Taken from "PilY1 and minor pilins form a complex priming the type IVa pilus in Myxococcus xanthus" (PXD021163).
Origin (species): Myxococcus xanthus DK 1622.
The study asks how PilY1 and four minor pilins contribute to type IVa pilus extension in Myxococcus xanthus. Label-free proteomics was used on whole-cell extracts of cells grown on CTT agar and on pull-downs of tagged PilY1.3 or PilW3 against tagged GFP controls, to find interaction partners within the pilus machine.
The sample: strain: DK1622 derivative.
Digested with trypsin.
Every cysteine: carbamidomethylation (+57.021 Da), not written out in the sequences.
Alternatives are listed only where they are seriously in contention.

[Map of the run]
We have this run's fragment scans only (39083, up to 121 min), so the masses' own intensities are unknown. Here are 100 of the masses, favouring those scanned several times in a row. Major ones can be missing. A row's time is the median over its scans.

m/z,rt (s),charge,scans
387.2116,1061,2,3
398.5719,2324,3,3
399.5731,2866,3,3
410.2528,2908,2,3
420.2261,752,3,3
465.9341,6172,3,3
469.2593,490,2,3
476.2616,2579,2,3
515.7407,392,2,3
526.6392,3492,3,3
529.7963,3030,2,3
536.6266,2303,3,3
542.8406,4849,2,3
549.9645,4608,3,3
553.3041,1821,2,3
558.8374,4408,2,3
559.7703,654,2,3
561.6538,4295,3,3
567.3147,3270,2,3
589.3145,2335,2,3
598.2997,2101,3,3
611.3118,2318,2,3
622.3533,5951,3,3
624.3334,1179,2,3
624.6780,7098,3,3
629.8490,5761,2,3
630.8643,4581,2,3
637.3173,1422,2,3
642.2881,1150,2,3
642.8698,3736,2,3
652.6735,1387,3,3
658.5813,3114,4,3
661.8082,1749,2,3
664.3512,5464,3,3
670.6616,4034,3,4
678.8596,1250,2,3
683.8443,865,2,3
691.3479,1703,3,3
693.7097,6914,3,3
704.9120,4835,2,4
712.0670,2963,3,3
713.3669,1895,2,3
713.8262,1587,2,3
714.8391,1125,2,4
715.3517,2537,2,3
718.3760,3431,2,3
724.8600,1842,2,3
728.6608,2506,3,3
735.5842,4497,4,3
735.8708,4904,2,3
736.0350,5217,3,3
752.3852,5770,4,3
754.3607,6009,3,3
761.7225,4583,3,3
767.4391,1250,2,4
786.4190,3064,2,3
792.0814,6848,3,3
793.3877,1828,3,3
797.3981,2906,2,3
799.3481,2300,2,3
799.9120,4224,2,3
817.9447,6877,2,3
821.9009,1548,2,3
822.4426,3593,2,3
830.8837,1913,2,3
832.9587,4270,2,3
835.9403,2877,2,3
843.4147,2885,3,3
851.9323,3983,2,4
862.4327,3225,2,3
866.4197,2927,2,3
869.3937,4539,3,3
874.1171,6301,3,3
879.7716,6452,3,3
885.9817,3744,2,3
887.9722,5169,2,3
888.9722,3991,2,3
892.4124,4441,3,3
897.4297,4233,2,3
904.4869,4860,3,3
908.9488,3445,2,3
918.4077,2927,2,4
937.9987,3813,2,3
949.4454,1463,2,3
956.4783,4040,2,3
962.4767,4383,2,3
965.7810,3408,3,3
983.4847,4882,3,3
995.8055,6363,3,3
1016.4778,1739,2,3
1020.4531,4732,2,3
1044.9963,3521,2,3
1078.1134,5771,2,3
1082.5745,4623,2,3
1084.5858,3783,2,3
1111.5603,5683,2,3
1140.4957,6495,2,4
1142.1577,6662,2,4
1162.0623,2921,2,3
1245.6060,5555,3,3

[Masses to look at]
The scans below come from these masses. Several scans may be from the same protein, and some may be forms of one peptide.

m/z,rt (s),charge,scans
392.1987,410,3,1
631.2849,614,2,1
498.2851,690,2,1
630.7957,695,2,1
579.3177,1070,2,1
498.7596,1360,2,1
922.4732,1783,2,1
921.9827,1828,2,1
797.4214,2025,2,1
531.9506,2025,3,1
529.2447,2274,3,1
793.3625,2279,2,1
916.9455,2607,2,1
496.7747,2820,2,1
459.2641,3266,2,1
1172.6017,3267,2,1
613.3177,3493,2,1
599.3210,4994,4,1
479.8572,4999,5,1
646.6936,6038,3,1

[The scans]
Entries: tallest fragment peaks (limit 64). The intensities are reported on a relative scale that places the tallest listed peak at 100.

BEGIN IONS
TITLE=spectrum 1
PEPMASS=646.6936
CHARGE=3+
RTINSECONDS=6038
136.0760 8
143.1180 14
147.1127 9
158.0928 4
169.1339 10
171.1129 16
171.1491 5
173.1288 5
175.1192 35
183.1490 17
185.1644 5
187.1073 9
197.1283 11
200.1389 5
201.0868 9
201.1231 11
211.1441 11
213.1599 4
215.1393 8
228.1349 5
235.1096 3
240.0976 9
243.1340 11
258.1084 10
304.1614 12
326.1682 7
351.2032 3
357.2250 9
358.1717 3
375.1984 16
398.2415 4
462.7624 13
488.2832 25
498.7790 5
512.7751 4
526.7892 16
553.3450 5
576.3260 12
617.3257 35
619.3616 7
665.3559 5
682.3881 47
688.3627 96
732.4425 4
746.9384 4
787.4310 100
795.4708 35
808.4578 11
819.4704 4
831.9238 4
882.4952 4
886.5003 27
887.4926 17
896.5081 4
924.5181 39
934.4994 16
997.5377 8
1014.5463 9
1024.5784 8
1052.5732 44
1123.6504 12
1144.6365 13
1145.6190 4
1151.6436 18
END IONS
Identified fragments: y1 = 175.1192, y2 = 304.1614, y3 = 375.1984, y4 = 488.2832, y5 = 617.3257, y6 = 688.3627, y7 = 787.4310, y8 = 886.5003, b2 = 201.1231, b3 = 357.2250, b5 = 553.3450, b6 = 682.3881, b7 = 795.4708, b7^2 = 398.2415, b8 = 924.5181, b8^2 = 462.7624, b9 = 1052.5732, b9^2 = 526.7892, b10 = 1151.6436, b10^2 = 576.3260, y1-NH3 = 158.0928, y3-NH3 = 358.1717, y9-NH3 = 997.5377, y9-H2O^2 = 498.7790, b6-NH3 = 665.3559, a2 = 173.1288, a9 = 1024.5784, a10 = 1123.6504, internal VA-CO = 143.1180, internal PV-CO = 169.1339, internal VA = 171.1129, internal PV = 197.1283, internal QV-CO = 200.1389, internal AE = 201.0868, internal EL-CO = 215.1393, internal QV = 228.1349, internal EQ-H2O = 240.0976, internal EL = 243.1340, internal EQ = 258.1084
Best hit: SLRPVELEQVVAELAER (99%)
Source protein: Fibronectin-binding protein (MXAN_6301, Q1CYU7)

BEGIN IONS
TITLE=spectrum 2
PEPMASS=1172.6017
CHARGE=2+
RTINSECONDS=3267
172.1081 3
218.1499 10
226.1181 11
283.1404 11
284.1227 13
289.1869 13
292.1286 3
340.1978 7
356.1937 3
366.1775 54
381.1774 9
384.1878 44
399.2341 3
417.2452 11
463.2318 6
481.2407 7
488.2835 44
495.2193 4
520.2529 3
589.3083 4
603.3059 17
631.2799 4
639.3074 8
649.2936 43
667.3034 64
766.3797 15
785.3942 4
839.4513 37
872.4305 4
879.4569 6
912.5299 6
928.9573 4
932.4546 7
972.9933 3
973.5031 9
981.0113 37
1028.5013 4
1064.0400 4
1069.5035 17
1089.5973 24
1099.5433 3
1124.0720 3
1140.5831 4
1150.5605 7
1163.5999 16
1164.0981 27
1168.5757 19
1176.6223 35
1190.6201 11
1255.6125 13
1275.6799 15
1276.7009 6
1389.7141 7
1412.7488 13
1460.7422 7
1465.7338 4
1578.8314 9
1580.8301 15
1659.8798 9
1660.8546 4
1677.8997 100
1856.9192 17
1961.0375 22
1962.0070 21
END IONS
Identified fragments: y2 = 218.1499, y3 = 289.1869, y4 = 417.2452, y5 = 488.2835, y6 = 603.3059, y7 = 766.3797, y8 = 879.4569, y10 = 1089.5973, y11 = 1176.6223, y12 = 1275.6799, y13 = 1412.7488, y15 = 1580.8301, y16 = 1677.8997, y16^2 = 839.4513, y19 = 1961.0375, y19^2 = 981.0113, y23^2 = 1124.0720, b3 = 226.1181, b4 = 283.1404, b5 = 384.1878, b6 = 481.2407, b8 = 667.3034, b11 = 932.4546, b12 = 1069.5035, b13 = 1168.5757, b14 = 1255.6125, b16 = 1465.7338, b17 = 1578.8314, b19 = 1856.9192, b19^2 = 928.9573, b21^2 = 1028.5013, b22^2 = 1064.0400, b23^2 = 1099.5433, y4-H2O = 399.2341, y16-H2O = 1659.8798, y16-NH3 = 1660.8546, b5-H2O = 366.1775, b6-H2O = 463.2318, b7-H2O = 520.2529, b8-H2O = 649.2936, b13-H2O = 1150.5605, a5 = 356.1937, a8 = 639.3074, a13 = 1140.5831, prec-H2O^2 = 1163.5999, prec-NH3^2 = 1164.0981, internal PGE = 284.1227, internal PGEP = 381.1774, internal PPAHVS = 589.3083
Best hit: PGAGTPGEPPAHVSPLLYDAQAAK (99%)
Source protein: FAS1-like dehydratase domain-containing protein (MXAN_3018, Q1D7Z6)

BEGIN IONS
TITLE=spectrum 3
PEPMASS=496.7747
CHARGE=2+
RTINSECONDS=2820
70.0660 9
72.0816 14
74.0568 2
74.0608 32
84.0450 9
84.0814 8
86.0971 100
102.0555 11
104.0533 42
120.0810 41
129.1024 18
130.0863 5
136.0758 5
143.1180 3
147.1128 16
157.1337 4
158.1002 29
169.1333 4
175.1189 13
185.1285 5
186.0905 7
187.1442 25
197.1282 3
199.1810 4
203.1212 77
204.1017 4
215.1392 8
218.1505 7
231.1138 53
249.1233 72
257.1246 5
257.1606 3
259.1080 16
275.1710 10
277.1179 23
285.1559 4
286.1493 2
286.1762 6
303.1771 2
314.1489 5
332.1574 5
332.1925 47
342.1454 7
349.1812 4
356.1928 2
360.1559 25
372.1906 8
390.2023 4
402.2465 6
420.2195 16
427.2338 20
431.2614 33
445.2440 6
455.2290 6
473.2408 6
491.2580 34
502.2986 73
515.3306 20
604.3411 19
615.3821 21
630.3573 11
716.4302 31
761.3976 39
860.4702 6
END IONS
Identified fragments: y1 = 147.1128, y2 = 218.1505, y3 = 275.1710, y4 = 332.1925, y5 = 431.2614, y6 = 502.2986, y7 = 615.3821, y8 = 716.4302, b2 = 277.1179, y1-H2O = 129.1024, y1-NH3 = 130.0863, y3-H2O = 257.1606, b2-H2O = 259.1080, b3-H2O = 360.1559, b4-H2O = 473.2408, a1 = 102.0555, a2 = 249.1233, internal LA-CO = 157.1337, internal LA = 185.1285, internal TL-CO = 187.1442, internal TL-H2O = 197.1282, internal TL = 215.1392, internal AVGG = 285.1559, internal TLA = 286.1762, imm. V = 72.0816, imm. T = 74.0608, imm. E-H2O = 84.0450, imm. K-NH3 = 84.0814, imm. L/I = 86.0971, imm. F = 120.0810
Best hit: EFTLAVGGAK (99%)
Source protein: FAS1-like dehydratase domain-containing protein (MXAN_3018, Q1D7Z6)

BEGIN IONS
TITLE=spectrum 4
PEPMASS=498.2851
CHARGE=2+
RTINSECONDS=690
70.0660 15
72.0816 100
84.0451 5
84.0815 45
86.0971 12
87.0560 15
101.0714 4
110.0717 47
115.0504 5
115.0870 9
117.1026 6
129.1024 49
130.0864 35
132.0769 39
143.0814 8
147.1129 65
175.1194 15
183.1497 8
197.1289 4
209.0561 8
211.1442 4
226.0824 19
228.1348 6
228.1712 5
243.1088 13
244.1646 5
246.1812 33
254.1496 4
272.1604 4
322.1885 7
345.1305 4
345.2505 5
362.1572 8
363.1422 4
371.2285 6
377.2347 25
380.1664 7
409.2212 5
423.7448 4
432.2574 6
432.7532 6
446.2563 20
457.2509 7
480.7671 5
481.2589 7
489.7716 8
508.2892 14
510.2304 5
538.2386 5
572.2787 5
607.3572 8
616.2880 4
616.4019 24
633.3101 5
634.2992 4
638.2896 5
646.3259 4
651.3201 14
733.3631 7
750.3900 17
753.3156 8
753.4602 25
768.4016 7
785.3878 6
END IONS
Identified fragments: y1 = 147.1129, y2 = 246.1812, y3 = 345.2505, y6 = 616.4019, y7 = 753.4602, y7^2 = 377.2347, b2 = 243.1088, b3 = 380.1664, b5 = 538.2386, b6 = 651.3201, b7 = 750.3900, y1-H2O = 129.1024, y1-NH3 = 130.0864, y2-H2O = 228.1712, y8-H2O^2 = 432.2574, y8-NH3^2 = 432.7532, b2-NH3 = 226.0824, b3-H2O = 362.1572, b3-NH3 = 363.1422, b6-H2O = 633.3101, b6-NH3 = 634.2992, b7-NH3 = 733.3631, a1 = 87.0560, prec-NH3^2 = 489.7716, internal GTL-H2O = 254.1496, internal GTL = 272.1604, internal GTLV = 371.2285, internal HGTL = 409.2212, imm. V = 72.0816, imm. Q-NH3 = 84.0451, imm. K-NH3 = 84.0815, imm. L/I = 86.0971, imm. Q = 101.0714, imm. H = 110.0717
Best hit: NQHGTLVVK (99%)
Source protein: FAS1-like dehydratase domain-containing protein (MXAN_3018, Q1D7Z6)

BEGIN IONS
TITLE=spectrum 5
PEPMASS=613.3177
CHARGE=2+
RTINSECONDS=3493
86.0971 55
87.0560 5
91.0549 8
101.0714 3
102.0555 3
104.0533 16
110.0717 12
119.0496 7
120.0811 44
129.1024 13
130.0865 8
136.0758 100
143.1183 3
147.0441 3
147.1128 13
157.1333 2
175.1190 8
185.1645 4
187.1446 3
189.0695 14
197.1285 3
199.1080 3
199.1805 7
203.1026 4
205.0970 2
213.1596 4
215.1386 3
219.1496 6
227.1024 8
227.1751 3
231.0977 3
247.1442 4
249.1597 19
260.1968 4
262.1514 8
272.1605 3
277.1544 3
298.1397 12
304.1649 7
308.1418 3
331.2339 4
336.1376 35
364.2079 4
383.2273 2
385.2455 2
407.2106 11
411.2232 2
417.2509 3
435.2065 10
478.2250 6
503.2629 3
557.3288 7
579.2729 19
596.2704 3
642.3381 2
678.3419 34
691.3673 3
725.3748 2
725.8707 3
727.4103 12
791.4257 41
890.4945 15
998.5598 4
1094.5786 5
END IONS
Identified fragments: y1 = 175.1190, y2 = 262.1514, y4 = 478.2250, y5 = 579.2729, y6 = 678.3419, y7 = 791.4257, y8 = 890.4945, y10 = 1094.5786, b2 = 189.0695, b3 = 336.1376, b4 = 435.2065, a3 = 308.1418, a4 = 407.2106, internal VI-CO = 185.1645, internal GF = 205.0970, internal VI = 213.1596, internal FV-CO = 219.1496, internal FV = 247.1442, internal GFV = 304.1649, internal GFVI = 417.2509, imm. L/I = 86.0971, imm. E = 102.0555, imm. M = 104.0533, imm. F = 120.0811
Best hit: MGFVIVTSESR (99%)
Source protein: FAS1-like dehydratase domain-containing protein (MXAN_3018, Q1D7Z6)

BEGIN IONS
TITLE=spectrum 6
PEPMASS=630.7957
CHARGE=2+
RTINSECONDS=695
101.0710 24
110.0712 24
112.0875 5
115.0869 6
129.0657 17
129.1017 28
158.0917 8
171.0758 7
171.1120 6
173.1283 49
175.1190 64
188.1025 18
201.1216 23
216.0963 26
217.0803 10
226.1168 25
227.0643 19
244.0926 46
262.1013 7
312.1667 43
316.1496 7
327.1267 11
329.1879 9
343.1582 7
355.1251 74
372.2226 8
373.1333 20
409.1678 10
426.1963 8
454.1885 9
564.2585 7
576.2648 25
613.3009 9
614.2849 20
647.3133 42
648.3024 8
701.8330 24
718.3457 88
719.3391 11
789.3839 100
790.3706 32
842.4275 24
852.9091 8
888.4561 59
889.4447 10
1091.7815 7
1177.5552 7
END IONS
Identified fragments: y1 = 175.1190, y5 = 576.2648, y6 = 647.3133, y7 = 718.3457, y8 = 789.3839, y9 = 888.4561, b3 = 373.1333, b6 = 614.2849, y1-NH3 = 158.0917, b2-H2O = 227.0643, b3-H2O = 355.1251, b4-H2O = 454.1885, a2 = 217.0803, internal VA = 171.1120, internal DQ-CO = 216.0963, internal DQ = 244.0926, internal DQV = 343.1582, imm. Q = 101.0710, imm. R-NH3 = 112.0875
Best hit: EDQVAAASNAER (99%)
Source protein: Uncharacterized protein (MXAN_1263, Q1DCV3)

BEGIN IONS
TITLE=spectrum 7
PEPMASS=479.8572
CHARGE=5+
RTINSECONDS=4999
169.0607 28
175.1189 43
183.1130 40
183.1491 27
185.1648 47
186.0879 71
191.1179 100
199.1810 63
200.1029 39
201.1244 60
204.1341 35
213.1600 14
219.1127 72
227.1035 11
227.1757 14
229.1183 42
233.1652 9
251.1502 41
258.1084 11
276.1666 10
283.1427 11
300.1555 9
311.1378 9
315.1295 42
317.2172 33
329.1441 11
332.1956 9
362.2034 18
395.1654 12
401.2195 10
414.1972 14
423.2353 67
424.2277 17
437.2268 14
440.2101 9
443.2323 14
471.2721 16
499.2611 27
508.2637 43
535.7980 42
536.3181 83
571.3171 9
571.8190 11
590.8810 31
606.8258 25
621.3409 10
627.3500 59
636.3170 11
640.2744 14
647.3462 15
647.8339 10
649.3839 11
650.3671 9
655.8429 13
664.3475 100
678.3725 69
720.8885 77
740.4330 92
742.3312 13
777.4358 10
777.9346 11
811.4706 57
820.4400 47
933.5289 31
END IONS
Identified fragments: y4 = 362.2034, y5 = 499.2611, y6 = 636.3170, y8 = 820.4400, y9 = 933.5289, y10^2 = 535.7980, y11^2 = 571.3171, y12^2 = 606.8258, y13^2 = 664.3475, y13^3 = 443.2323, y14^2 = 720.8885, y15^2 = 777.4358, b2 = 186.0879, b3 = 315.1295, b4 = 414.1972, b7 = 742.3312, y2-NH3 = 201.1244, y13-NH3^2 = 655.8429, b2-NH3 = 169.0607, internal DAA = 258.1084, internal EVA = 300.1555, internal AQE = 329.1441, internal DAAH = 395.1654, y11^2 M+1 = 571.8190, y15^2 M+1 = 777.9346
Best hit: GQEVAQEVLLDAAHLALHHSGAK at M+1 (99%)
Source protein: Fibronectin-binding protein (MXAN_6301, Q1CYU7)

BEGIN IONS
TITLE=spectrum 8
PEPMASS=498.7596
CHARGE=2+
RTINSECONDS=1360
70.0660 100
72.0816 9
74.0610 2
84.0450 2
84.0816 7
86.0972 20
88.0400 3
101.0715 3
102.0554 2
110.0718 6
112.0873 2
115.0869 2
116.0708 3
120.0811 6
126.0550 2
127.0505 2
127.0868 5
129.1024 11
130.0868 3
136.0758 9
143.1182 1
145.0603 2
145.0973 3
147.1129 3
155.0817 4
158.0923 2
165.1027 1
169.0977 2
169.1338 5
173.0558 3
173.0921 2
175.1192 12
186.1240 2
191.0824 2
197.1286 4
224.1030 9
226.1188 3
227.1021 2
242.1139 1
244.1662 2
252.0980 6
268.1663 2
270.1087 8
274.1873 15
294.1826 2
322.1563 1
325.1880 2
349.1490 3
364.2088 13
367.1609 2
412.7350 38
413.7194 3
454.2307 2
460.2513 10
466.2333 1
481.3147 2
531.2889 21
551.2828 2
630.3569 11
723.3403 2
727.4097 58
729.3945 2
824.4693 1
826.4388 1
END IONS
Identified fragments: y1 = 175.1192, y2 = 274.1873, y4 = 460.2513, y5 = 531.2889, y6 = 630.3569, y7 = 727.4097, y7^2 = 364.2088, y8 = 824.4693, y8^2 = 412.7350, b2 = 173.0558, b3 = 270.1087, b4 = 367.1609, b5 = 466.2333, y1-NH3 = 158.0923, b3-H2O = 252.0980, b4-H2O = 349.1490, a1 = 88.0400, a2 = 145.0603, a3 = 242.1139, internal GP-CO = 127.0868, internal GP = 155.0817, internal PV-CO = 169.1338, internal PV = 197.1286, internal PVA = 268.1663, internal PPV = 294.1826, internal PVAG = 325.1880, internal PVAGE = 454.2307, internal PPVAGE = 551.2828, imm. P = 70.0660, imm. V = 72.0816, imm. E-H2O = 84.0450, imm. E = 102.0554, imm. R-NH3 = 112.0873
Best hit: DGPPVAGEVR (99%)
Source protein: Uncharacterized protein (MXAN_1263, Q1DCV3)

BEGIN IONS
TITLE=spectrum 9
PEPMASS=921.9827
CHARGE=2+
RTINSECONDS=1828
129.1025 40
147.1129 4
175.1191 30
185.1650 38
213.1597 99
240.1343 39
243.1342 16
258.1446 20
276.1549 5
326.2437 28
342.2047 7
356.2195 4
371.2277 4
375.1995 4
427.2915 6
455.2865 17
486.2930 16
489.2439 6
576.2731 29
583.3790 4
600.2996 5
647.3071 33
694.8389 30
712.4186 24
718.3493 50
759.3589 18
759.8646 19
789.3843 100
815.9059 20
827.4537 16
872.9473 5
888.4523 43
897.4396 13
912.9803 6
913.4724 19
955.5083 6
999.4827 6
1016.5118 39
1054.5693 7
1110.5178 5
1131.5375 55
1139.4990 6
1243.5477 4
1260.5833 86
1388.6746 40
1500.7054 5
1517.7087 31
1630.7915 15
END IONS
Relative to scan 6, the neutral mass is about 582.37 Da heavier. Recurring here: scan 6's y1, y5, y6, y7, y8 and y9. Moved by the same mass: scan 6's b3 to 955.5083 (b8 here).
Identified fragments: y1 = 175.1191, y3 = 375.1995, y4 = 489.2439, y5 = 576.2731, y6 = 647.3071, y7 = 718.3493, y8 = 789.3843, y9 = 888.4523, y10 = 1016.5118, y11 = 1131.5375, y12 = 1260.5833, y13 = 1388.6746, y13^2 = 694.8389, y14 = 1517.7087, y14^2 = 759.3589, y15 = 1630.7915, y15^2 = 815.9059, b2 = 213.1597, b3 = 326.2437, b4 = 455.2865, b5 = 583.3790, b6 = 712.4186, b7 = 827.4537, b8 = 955.5083, b9 = 1054.5693, y10-NH3 = 999.4827, y12-NH3 = 1243.5477, y14-NH3 = 1500.7054, a2 = 185.1650, a4 = 427.2915, prec-H2O^2 = 912.9803, prec-NH3^2 = 913.4724, internal EK-H2O = 240.1343, internal IE = 243.1342, internal EK = 258.1446, internal LIE = 356.2195, internal IEK = 371.2277, y14^2 M+1 = 759.8646
Best hit: VLIEKEDQVAAASNAER (99%)
Source protein: Uncharacterized protein (MXAN_1263, Q1DCV3)

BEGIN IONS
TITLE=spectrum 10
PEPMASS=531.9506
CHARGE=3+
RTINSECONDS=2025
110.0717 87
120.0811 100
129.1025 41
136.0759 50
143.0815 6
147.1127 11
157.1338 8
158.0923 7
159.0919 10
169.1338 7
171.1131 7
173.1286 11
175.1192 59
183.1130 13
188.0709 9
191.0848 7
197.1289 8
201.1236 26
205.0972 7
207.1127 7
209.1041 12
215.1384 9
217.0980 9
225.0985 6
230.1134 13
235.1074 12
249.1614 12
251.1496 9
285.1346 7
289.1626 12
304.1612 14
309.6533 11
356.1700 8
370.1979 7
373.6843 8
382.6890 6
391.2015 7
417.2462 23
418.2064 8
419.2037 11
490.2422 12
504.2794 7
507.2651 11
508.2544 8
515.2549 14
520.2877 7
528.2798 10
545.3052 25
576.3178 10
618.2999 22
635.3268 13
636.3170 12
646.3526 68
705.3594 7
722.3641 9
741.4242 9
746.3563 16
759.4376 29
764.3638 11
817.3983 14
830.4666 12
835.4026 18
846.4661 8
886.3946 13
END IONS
Identified fragments: y1 = 175.1192, y2 = 304.1612, y3 = 417.2462, y4 = 545.3052, y5 = 646.3526, y6 = 759.4376, y7 = 830.4666, b5 = 508.2544, b6 = 636.3170, b7 = 764.3638, b7^2 = 382.6890, b8 = 835.4026, b8^2 = 418.2064, y1-NH3 = 158.0923, y4-NH3 = 528.2798, y6-H2O = 741.4242, b4-H2O = 419.2037, b5-H2O = 490.2422, b6-H2O = 618.2999, b6-H2O^2 = 309.6533, b7-H2O = 746.3563, b7-H2O^2 = 373.6843, b8-H2O = 817.3983, a2 = 201.1236, internal VA = 171.1131, internal LT-H2O = 197.1289, internal AH = 209.1041, internal LT = 215.1384, internal TQ = 230.1134, imm. H = 110.0717
Best hit: EVAHAQQALTQIER (99%)
Source protein: Fibronectin-binding protein (MXAN_6301, Q1CYU7)

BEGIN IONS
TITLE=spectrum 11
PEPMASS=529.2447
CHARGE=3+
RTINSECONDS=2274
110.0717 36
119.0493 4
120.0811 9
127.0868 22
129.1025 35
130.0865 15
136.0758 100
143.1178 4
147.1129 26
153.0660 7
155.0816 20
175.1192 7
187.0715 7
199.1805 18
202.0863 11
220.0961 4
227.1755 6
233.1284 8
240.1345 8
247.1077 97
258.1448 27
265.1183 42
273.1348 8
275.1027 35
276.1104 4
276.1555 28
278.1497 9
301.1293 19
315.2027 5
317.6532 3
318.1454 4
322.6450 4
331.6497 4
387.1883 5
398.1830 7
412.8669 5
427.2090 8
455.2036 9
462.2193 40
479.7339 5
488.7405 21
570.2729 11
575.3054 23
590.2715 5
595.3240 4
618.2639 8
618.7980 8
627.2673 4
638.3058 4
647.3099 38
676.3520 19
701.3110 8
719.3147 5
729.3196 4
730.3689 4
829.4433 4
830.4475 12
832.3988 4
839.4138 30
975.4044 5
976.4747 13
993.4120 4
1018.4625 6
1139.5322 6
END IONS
Identified fragments: y1 = 147.1129, y2 = 276.1555, y4 = 462.2193, y5 = 575.3054, y6 = 676.3520, y7 = 839.4138, y8 = 976.4747, y8^2 = 488.7405, y9 = 1139.5322, y9^2 = 570.2729, y10^2 = 618.7980, y10^3 = 412.8669, y11^2 = 647.3099, y1-H2O = 129.1025, y1-NH3 = 130.0865, y2-H2O = 258.1448, y3-H2O = 387.1883, y8-H2O^2 = 479.7339, y11-H2O^2 = 638.3058, b2-H2O = 275.1027, b8-H2O = 993.4120, a2 = 265.1183, internal GP-CO = 127.0868, internal GP = 155.0816, internal GE = 187.0715, internal YH-CO = 273.1348, internal YH = 301.1293, internal YGP = 318.1454, internal PYH = 398.1830, internal GPYH = 455.2036, imm. H = 110.0717, imm. Y = 136.0758
Best hit: EYGPYHYTLGEEK (99%)
Source protein: FAS1-like dehydratase domain-containing protein (MXAN_3018, Q1D7Z6)

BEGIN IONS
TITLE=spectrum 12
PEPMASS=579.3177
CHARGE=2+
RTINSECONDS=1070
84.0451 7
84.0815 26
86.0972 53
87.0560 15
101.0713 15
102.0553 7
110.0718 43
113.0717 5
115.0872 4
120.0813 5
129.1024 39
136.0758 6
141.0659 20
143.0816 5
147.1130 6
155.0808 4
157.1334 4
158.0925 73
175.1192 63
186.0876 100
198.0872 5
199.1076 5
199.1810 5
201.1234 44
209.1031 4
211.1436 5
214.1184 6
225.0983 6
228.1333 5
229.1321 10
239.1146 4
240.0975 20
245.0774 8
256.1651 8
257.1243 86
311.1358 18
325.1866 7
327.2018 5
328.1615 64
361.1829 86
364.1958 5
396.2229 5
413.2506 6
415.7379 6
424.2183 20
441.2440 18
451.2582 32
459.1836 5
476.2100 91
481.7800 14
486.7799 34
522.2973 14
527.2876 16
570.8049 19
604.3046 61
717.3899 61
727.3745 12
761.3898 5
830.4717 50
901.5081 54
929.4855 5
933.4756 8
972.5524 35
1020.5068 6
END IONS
Identified fragments: y1 = 175.1192, y3 = 361.1829, y4 = 476.2100, y5 = 604.3046, y6 = 717.3899, y7 = 830.4717, y7^2 = 415.7379, y8 = 901.5081, y8^2 = 451.2582, y9 = 972.5524, y9^2 = 486.7799, y10^2 = 522.2973, b2 = 186.0876, b3 = 257.1243, b4 = 328.1615, b5 = 441.2440, y4-NH3 = 459.1836, b3-H2O = 239.1146, b3-NH3 = 240.0975, b4-NH3 = 311.1358, b5-NH3 = 424.2183, a1 = 87.0560, a2 = 158.0925, a3 = 229.1321, a5 = 413.2506, prec-NH3^2 = 570.8049, internal AA-CO = 115.0872, internal AA = 143.0816, internal AAA = 214.1184, internal AAL = 256.1651, internal AAAL = 327.2018, imm. E-H2O = 84.0451, imm. K-NH3 = 84.0815, imm. L/I = 86.0972, imm. E = 102.0553
Best hit: NAAALIKDGER (99%)
Source protein: Uncharacterized protein (MXAN_1263, Q1DCV3)

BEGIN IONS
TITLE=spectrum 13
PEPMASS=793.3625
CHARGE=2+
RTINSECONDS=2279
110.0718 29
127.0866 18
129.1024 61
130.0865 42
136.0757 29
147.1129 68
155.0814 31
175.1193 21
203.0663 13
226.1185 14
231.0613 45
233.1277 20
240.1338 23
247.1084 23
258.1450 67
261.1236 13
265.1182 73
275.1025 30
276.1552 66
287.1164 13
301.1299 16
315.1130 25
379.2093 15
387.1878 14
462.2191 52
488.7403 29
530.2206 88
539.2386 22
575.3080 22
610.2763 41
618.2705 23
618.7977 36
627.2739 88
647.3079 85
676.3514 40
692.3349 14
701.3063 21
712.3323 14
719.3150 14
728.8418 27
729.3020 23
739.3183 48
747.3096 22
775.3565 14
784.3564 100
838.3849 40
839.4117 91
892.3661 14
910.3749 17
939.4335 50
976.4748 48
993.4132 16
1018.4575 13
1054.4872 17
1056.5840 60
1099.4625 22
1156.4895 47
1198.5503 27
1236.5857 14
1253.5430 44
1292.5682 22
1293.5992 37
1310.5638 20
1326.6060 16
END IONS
Same neutral mass as scan 11, at another charge and at about the same time. Shared peaks include scan 11's y4, y5, y6, y7, y8, y8^2, y10^2 and y11^2.
Identified fragments: y1 = 147.1129, y2 = 276.1552, y4 = 462.2191, y5 = 575.3080, y6 = 676.3514, y7 = 839.4117, y8 = 976.4748, y8^2 = 488.7403, y10 = 1236.5857, y10^2 = 618.7977, y11 = 1293.5992, y11^2 = 647.3079, y12^2 = 728.8418, b6 = 747.3096, b7 = 910.3749, b11 = 1310.5638, y1-H2O = 129.1024, y1-NH3 = 130.0865, y2-H2O = 258.1450, y3-H2O = 387.1878, b2-H2O = 275.1025, b6-H2O = 729.3020, b7-H2O = 892.3661, b8-H2O = 993.4132, b11-H2O = 1292.5682, a2 = 265.1182, a6 = 719.3150, prec-H2O^2 = 784.3564, internal GP-CO = 127.0866, internal GP = 155.0814, internal PY-CO = 233.1277, internal PY = 261.1236, internal YH = 301.1299, imm. H = 110.0718, imm. Y = 136.0757
Best hit: EYGPYHYTLGEEK (99%)
Source protein: FAS1-like dehydratase domain-containing protein (MXAN_3018, Q1D7Z6)

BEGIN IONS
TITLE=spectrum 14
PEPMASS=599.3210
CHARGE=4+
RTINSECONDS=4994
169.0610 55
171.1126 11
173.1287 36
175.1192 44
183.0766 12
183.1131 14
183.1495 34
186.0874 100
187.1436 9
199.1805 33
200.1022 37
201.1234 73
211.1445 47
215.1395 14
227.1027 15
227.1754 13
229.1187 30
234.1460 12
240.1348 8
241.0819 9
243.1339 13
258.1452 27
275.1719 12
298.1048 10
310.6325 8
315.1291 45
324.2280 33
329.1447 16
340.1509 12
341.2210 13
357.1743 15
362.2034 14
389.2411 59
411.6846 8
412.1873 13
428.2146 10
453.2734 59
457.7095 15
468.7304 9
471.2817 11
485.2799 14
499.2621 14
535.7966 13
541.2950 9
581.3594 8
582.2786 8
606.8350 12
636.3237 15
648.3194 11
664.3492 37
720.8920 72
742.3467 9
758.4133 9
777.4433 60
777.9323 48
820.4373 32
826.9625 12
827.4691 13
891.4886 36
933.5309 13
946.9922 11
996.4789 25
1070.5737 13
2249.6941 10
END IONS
Identified fragments: y3 = 275.1719, y4 = 362.2034, y5 = 499.2621, y6 = 636.3237, y8 = 820.4373, y9 = 933.5309, y10 = 1070.5737, y10^2 = 535.7966, y12^2 = 606.8350, y13^2 = 664.3492, y14^2 = 720.8920, y15^2 = 777.4433, y16^2 = 826.9625, y17^2 = 891.4886, b2 = 186.0874, b3 = 315.1291, b7 = 742.3467, y2-NH3 = 201.1234, y3-NH3 = 258.1452, y18-NH3^2 = 946.9922, b2-NH3 = 169.0610, b3-NH3 = 298.1048, internal VA = 171.1126, internal LL-CO = 199.1805, internal AQ = 200.1022, internal LL = 227.1754, internal EV = 229.1187, internal AQE = 329.1447, internal QEVA = 428.2146, y16^2 M+1 = 827.4691
Best hit: GQEVAQEVLLDAAHLALHHSGAK (99%)
Source protein: Fibronectin-binding protein (MXAN_6301, Q1CYU7)

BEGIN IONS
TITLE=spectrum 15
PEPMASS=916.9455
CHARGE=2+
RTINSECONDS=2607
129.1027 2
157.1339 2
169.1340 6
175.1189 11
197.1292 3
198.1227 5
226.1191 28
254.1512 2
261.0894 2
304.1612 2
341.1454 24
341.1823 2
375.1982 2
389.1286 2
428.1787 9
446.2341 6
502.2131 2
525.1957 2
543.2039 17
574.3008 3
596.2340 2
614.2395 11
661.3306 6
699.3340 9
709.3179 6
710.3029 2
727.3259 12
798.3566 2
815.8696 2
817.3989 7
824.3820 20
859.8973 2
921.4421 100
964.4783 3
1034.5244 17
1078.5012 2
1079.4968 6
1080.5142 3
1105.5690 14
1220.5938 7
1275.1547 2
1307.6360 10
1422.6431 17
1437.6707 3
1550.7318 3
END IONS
Identified fragments: y1 = 175.1189, y2 = 304.1612, y3 = 375.1982, y4 = 446.2341, y5 = 574.3008, y6 = 661.3306, y7 = 824.3820, y8 = 921.4421, y9 = 1034.5244, y10 = 1105.5690, y11 = 1220.5938, y12 = 1307.6360, y13 = 1422.6431, y14 = 1550.7318, y16^2 = 859.8973, b7 = 727.3259, b8 = 798.3566, y15-NH3^2 = 815.8696, b7-H2O = 709.3179, b7-NH3 = 710.3029, a2 = 157.1339, a7 = 699.3340, internal PQ-CO = 198.1227, internal PQ = 226.1191, internal PQD = 341.1454, internal DSDA = 389.1286, internal PQDS = 428.1787, internal PQDSD = 543.2039, internal PQDSDA = 614.2395
Best hit: LAPQDSDALPYSQAAER at M+1 (99%)
Source protein: Fibronectin-binding protein (MXAN_6301, Q1CYU7)

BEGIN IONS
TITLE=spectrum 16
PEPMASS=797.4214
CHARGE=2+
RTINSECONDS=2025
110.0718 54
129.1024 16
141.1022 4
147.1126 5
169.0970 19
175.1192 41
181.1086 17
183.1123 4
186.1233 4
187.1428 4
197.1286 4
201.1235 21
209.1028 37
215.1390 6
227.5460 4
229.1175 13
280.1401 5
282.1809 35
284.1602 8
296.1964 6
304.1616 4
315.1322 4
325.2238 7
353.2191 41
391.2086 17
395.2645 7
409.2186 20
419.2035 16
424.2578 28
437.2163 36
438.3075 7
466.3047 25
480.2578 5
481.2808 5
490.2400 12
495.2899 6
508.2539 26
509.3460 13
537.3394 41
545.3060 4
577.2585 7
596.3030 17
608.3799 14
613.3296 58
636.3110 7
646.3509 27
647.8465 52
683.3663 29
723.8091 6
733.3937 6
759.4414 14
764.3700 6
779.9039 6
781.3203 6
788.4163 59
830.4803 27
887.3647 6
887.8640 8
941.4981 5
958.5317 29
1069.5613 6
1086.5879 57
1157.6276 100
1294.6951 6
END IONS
Same neutral mass as scan 10, at another charge and at about the same time. The peaks in common include that scan's b6, b7, y1, y2, y4, y5, y6 and y7.
Identified fragments: y1 = 175.1192, y2 = 304.1616, y4 = 545.3060, y5 = 646.3509, y6 = 759.4414, y7 = 830.4803, y8 = 958.5317, y9 = 1086.5879, y10 = 1157.6276, y11 = 1294.6951, y11^2 = 647.8465, y12^2 = 683.3663, b2 = 229.1175, b4 = 437.2163, b5 = 508.2539, b6 = 636.3110, b7 = 764.3700, y8-NH3 = 941.4981, y9-NH3 = 1069.5613, b4-H2O = 419.2035, b5-H2O = 490.2400, a2 = 201.1235, a4 = 409.2186, a5 = 480.2578, prec-H2O^2 = 788.4163, internal AH-CO = 181.1086, internal LT-CO = 187.1428, internal LT-H2O = 197.1286, internal AH = 209.1028, internal LT = 215.1390, internal AHA = 280.1401, imm. H = 110.0718
Best hit: EVAHAQQALTQIER (99%)
Source protein: Fibronectin-binding protein (MXAN_6301, Q1CYU7)

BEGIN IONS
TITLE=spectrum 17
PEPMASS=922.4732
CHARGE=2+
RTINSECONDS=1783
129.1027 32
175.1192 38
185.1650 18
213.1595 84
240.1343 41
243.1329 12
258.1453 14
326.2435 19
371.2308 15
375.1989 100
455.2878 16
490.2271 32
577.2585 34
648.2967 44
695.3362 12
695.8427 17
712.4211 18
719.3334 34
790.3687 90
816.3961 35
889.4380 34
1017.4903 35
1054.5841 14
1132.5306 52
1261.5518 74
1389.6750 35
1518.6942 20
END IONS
Relative to scan 9, the neutral mass is about 0.98 Da heavier. The peaks in common include that scan's b2, b3, b4, b6, b9, y1 and y3. Moved by the same mass: scan 9's y4 to 490.2271, y5 to 577.2585, y6 to 648.2967, y7 to 719.3334, y8 to 790.3687.
Identified fragments: y1 = 175.1192, y3 = 375.1989, y4 = 490.2271, y5 = 577.2585, y6 = 648.2967, y7 = 719.3334, y8 = 790.3687, y9 = 889.4380, y10 = 1017.4903, y11 = 1132.5306, y12 = 1261.5518, y13 = 1389.6750, y13^2 = 695.3362, y14 = 1518.6942, y15^2 = 816.3961, b2 = 213.1595, b3 = 326.2435, b4 = 455.2878, b6 = 712.4211, b9 = 1054.5841, a2 = 185.1650, internal EK-H2O = 240.1343, internal IE = 243.1329, internal EK = 258.1453, internal IEK = 371.2308, y13^2 M+1 = 695.8427
Best hit: VLIEKEDQVAAASN(+0.98)AER (99%)
Source protein: Uncharacterized protein (MXAN_1263, Q1DCV3)

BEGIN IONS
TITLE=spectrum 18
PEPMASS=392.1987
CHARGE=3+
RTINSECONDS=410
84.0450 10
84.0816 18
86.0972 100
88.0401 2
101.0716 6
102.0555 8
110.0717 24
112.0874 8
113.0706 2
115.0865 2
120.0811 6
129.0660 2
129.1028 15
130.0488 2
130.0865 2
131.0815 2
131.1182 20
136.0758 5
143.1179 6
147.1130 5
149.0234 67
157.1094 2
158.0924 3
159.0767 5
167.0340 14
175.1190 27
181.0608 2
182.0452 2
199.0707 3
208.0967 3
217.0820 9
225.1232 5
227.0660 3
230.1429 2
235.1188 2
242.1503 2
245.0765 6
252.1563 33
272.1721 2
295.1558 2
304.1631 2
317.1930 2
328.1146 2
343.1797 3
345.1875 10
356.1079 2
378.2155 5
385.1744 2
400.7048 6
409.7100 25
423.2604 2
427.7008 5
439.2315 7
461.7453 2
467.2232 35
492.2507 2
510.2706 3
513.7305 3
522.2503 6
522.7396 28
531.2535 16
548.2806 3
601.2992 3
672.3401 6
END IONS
Identified fragments: y1 = 175.1190, y4^2 = 252.1563, y6^2 = 345.1875, y7^2 = 409.7100, y8^2 = 467.2232, y9^2 = 531.2535, b2 = 242.1503, y1-H2O = 157.1094, y1-NH3 = 158.0924, y6-NH3 = 672.3401, y7-H2O^2 = 400.7048, y9-H2O^2 = 522.2503, y9-NH3^2 = 522.7396, b2-NH3 = 225.1232, internal DT-H2O = 199.0707, internal DT = 217.0820, internal DE-H2O = 227.0660, internal DE = 245.0765, imm. E-H2O = 84.0450, imm. L/I = 86.0972, imm. D = 88.0401, imm. Q = 101.0716, imm. E = 102.0555, imm. R-NH3 = 112.0874
Best hit: LQDEADTARR (99%)
Source protein: Uncharacterized protein (MXAN_1263, Q1DCV3)

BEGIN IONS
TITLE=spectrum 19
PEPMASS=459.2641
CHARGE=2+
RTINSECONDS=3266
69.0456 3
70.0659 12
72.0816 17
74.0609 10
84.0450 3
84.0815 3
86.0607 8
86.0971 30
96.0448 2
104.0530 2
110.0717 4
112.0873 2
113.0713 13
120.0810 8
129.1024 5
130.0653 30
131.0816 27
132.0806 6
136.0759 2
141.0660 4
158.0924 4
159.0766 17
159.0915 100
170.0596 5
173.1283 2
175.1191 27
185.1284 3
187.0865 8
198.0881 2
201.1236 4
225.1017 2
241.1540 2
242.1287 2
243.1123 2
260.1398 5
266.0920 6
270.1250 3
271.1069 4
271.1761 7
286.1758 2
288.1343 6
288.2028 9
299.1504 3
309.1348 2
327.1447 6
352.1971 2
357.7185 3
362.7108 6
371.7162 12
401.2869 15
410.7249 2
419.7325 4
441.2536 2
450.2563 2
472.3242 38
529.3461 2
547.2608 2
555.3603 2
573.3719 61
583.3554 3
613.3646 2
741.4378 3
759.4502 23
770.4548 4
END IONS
Identified fragments: y1 = 175.1191, y2 = 288.2028, y3 = 401.2869, y4 = 472.3242, y5 = 573.3719, y6 = 759.4502, b2 = 159.0766, y1-NH3 = 158.0924, y2-NH3 = 271.1761, y5-H2O = 555.3603, y6-H2O = 741.4378, y6-NH3^2 = 371.7162, b2-H2O = 141.0660, b3-H2O = 327.1447, a2 = 131.0816, prec-H2O^2 = 450.2563, internal AI = 185.1284, internal TW-CO = 260.1398, internal TW-H2O = 270.1250, internal TAI = 286.1758, internal TW = 288.1343, imm. T = 74.0609, imm. L/I = 86.0971, imm. R-NH3 = 112.0873, imm. W = 159.0915
Best hit: GTWTAIIR (99%)
Source protein: FAS1-like dehydratase domain-containing protein (MXAN_3018, Q1D7Z6)

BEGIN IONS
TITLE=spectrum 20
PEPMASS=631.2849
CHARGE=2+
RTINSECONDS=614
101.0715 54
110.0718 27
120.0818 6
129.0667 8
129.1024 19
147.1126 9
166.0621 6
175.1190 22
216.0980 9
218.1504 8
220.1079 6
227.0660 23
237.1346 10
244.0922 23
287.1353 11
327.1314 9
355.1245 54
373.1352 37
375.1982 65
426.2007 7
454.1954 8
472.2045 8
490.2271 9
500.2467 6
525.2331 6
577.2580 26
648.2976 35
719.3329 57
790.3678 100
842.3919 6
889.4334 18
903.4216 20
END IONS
Compared with scan 6, the neutral mass is about 0.98 Da heavier. The peaks in common include that scan's b3 and y1. Shifted by that mass: scan 6's y6 to 648.2976, y7 to 719.3329, y8 to 790.3678, y9 to 889.4334.
Identified fragments: y1 = 175.1190, y3 = 375.1982, y4 = 490.2271, y5 = 577.2580, y6 = 648.2976, y7 = 719.3329, y8 = 790.3678, y9 = 889.4334, b3 = 373.1352, b4 = 472.2045, y2-NH3 = 287.1353, y10-H2O^2 = 500.2467, b2-H2O = 227.0660, b3-H2O = 355.1245, b4-H2O = 454.1954, b5-H2O = 525.2331, internal DQ-CO = 216.0980, internal DQ = 244.0922, imm. Q = 101.0715
Best hit: EDQVAAASN(+0.98)AER (99%)
Source protein: Uncharacterized protein (MXAN_1263, Q1DCV3)

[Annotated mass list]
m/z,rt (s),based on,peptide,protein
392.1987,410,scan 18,LQDEADTARR,Uncharacterized protein (Q1DCV3)
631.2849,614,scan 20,EDQVAAASN(+0.98)AER,Uncharacterized protein (Q1DCV3)
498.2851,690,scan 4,NQHGTLVVK,FAS1-like dehydratase domain-containing protein (Q1D7Z6)
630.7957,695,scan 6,EDQVAAASNAER,Uncharacterized protein (Q1DCV3)
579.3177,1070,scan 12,NAAALIKDGER,Uncharacterized protein (Q1DCV3)
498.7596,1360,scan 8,DGPPVAGEVR,Uncharacterized protein (Q1DCV3)
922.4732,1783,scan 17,VLIEKEDQVAAASN(+0.98)AER,Uncharacterized protein (Q1DCV3)
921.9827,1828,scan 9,VLIEKEDQVAAASNAER,Uncharacterized protein (Q1DCV3)
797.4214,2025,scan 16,EVAHAQQALTQIER,Fibronectin-binding protein (Q1CYU7)
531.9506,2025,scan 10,EVAHAQQALTQIER,Fibronectin-binding protein (Q1CYU7)
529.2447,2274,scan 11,EYGPYHYTLGEEK,FAS1-like dehydratase domain-containing protein (Q1D7Z6)
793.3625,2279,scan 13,EYGPYHYTLGEEK,FAS1-like dehydratase domain-containing protein (Q1D7Z6)
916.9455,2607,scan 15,LAPQDSDALPYSQAAER at M+1,Fibronectin-binding protein (Q1CYU7)
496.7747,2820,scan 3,EFTLAVGGAK,FAS1-like dehydratase domain-containing protein (Q1D7Z6)
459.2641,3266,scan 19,GTWTAIIR,FAS1-like dehydratase domain-containing protein (Q1D7Z6)
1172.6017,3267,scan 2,PGAGTPGEPPAHVSPLLYDAQAAK,FAS1-like dehydratase domain-containing protein (Q1D7Z6)
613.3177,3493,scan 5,MGFVIVTSESR,FAS1-like dehydratase domain-containing protein (Q1D7Z6)
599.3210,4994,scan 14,GQEVAQEVLLDAAHLALHHSGAK,Fibronectin-binding protein (Q1CYU7)
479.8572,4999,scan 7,GQEVAQEVLLDAAHLALHHSGAK at M+1,Fibronectin-binding protein (Q1CYU7)
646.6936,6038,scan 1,SLRPVELEQVVAELAER,Fibronectin-binding protein (Q1CYU7)

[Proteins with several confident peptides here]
- Scans 1, 7, 10, 14, 15 and 16: 4 peptides of Fibronectin-binding protein (MXAN_6301, Q1CYU7). These scans cover residues 2-18, 173-189, 313-326 and 406-428 of its 485 residues.
- Scans 2, 3, 4, 5, 11, 13 and 19: 6 peptides of FAS1-like dehydratase domain-containing protein (MXAN_3018, Q1D7Z6). These scans cover residues 11-23, 26-59 and 131-158 of its 159 residues.
- Scans 6, 8, 9, 12, 17, 18 and 20: 5 peptides of Uncharacterized protein (MXAN_1263, Q1DCV3). These scans cover residues 25-35, 109-125, 128-137 and 247-256 of its 272 residues.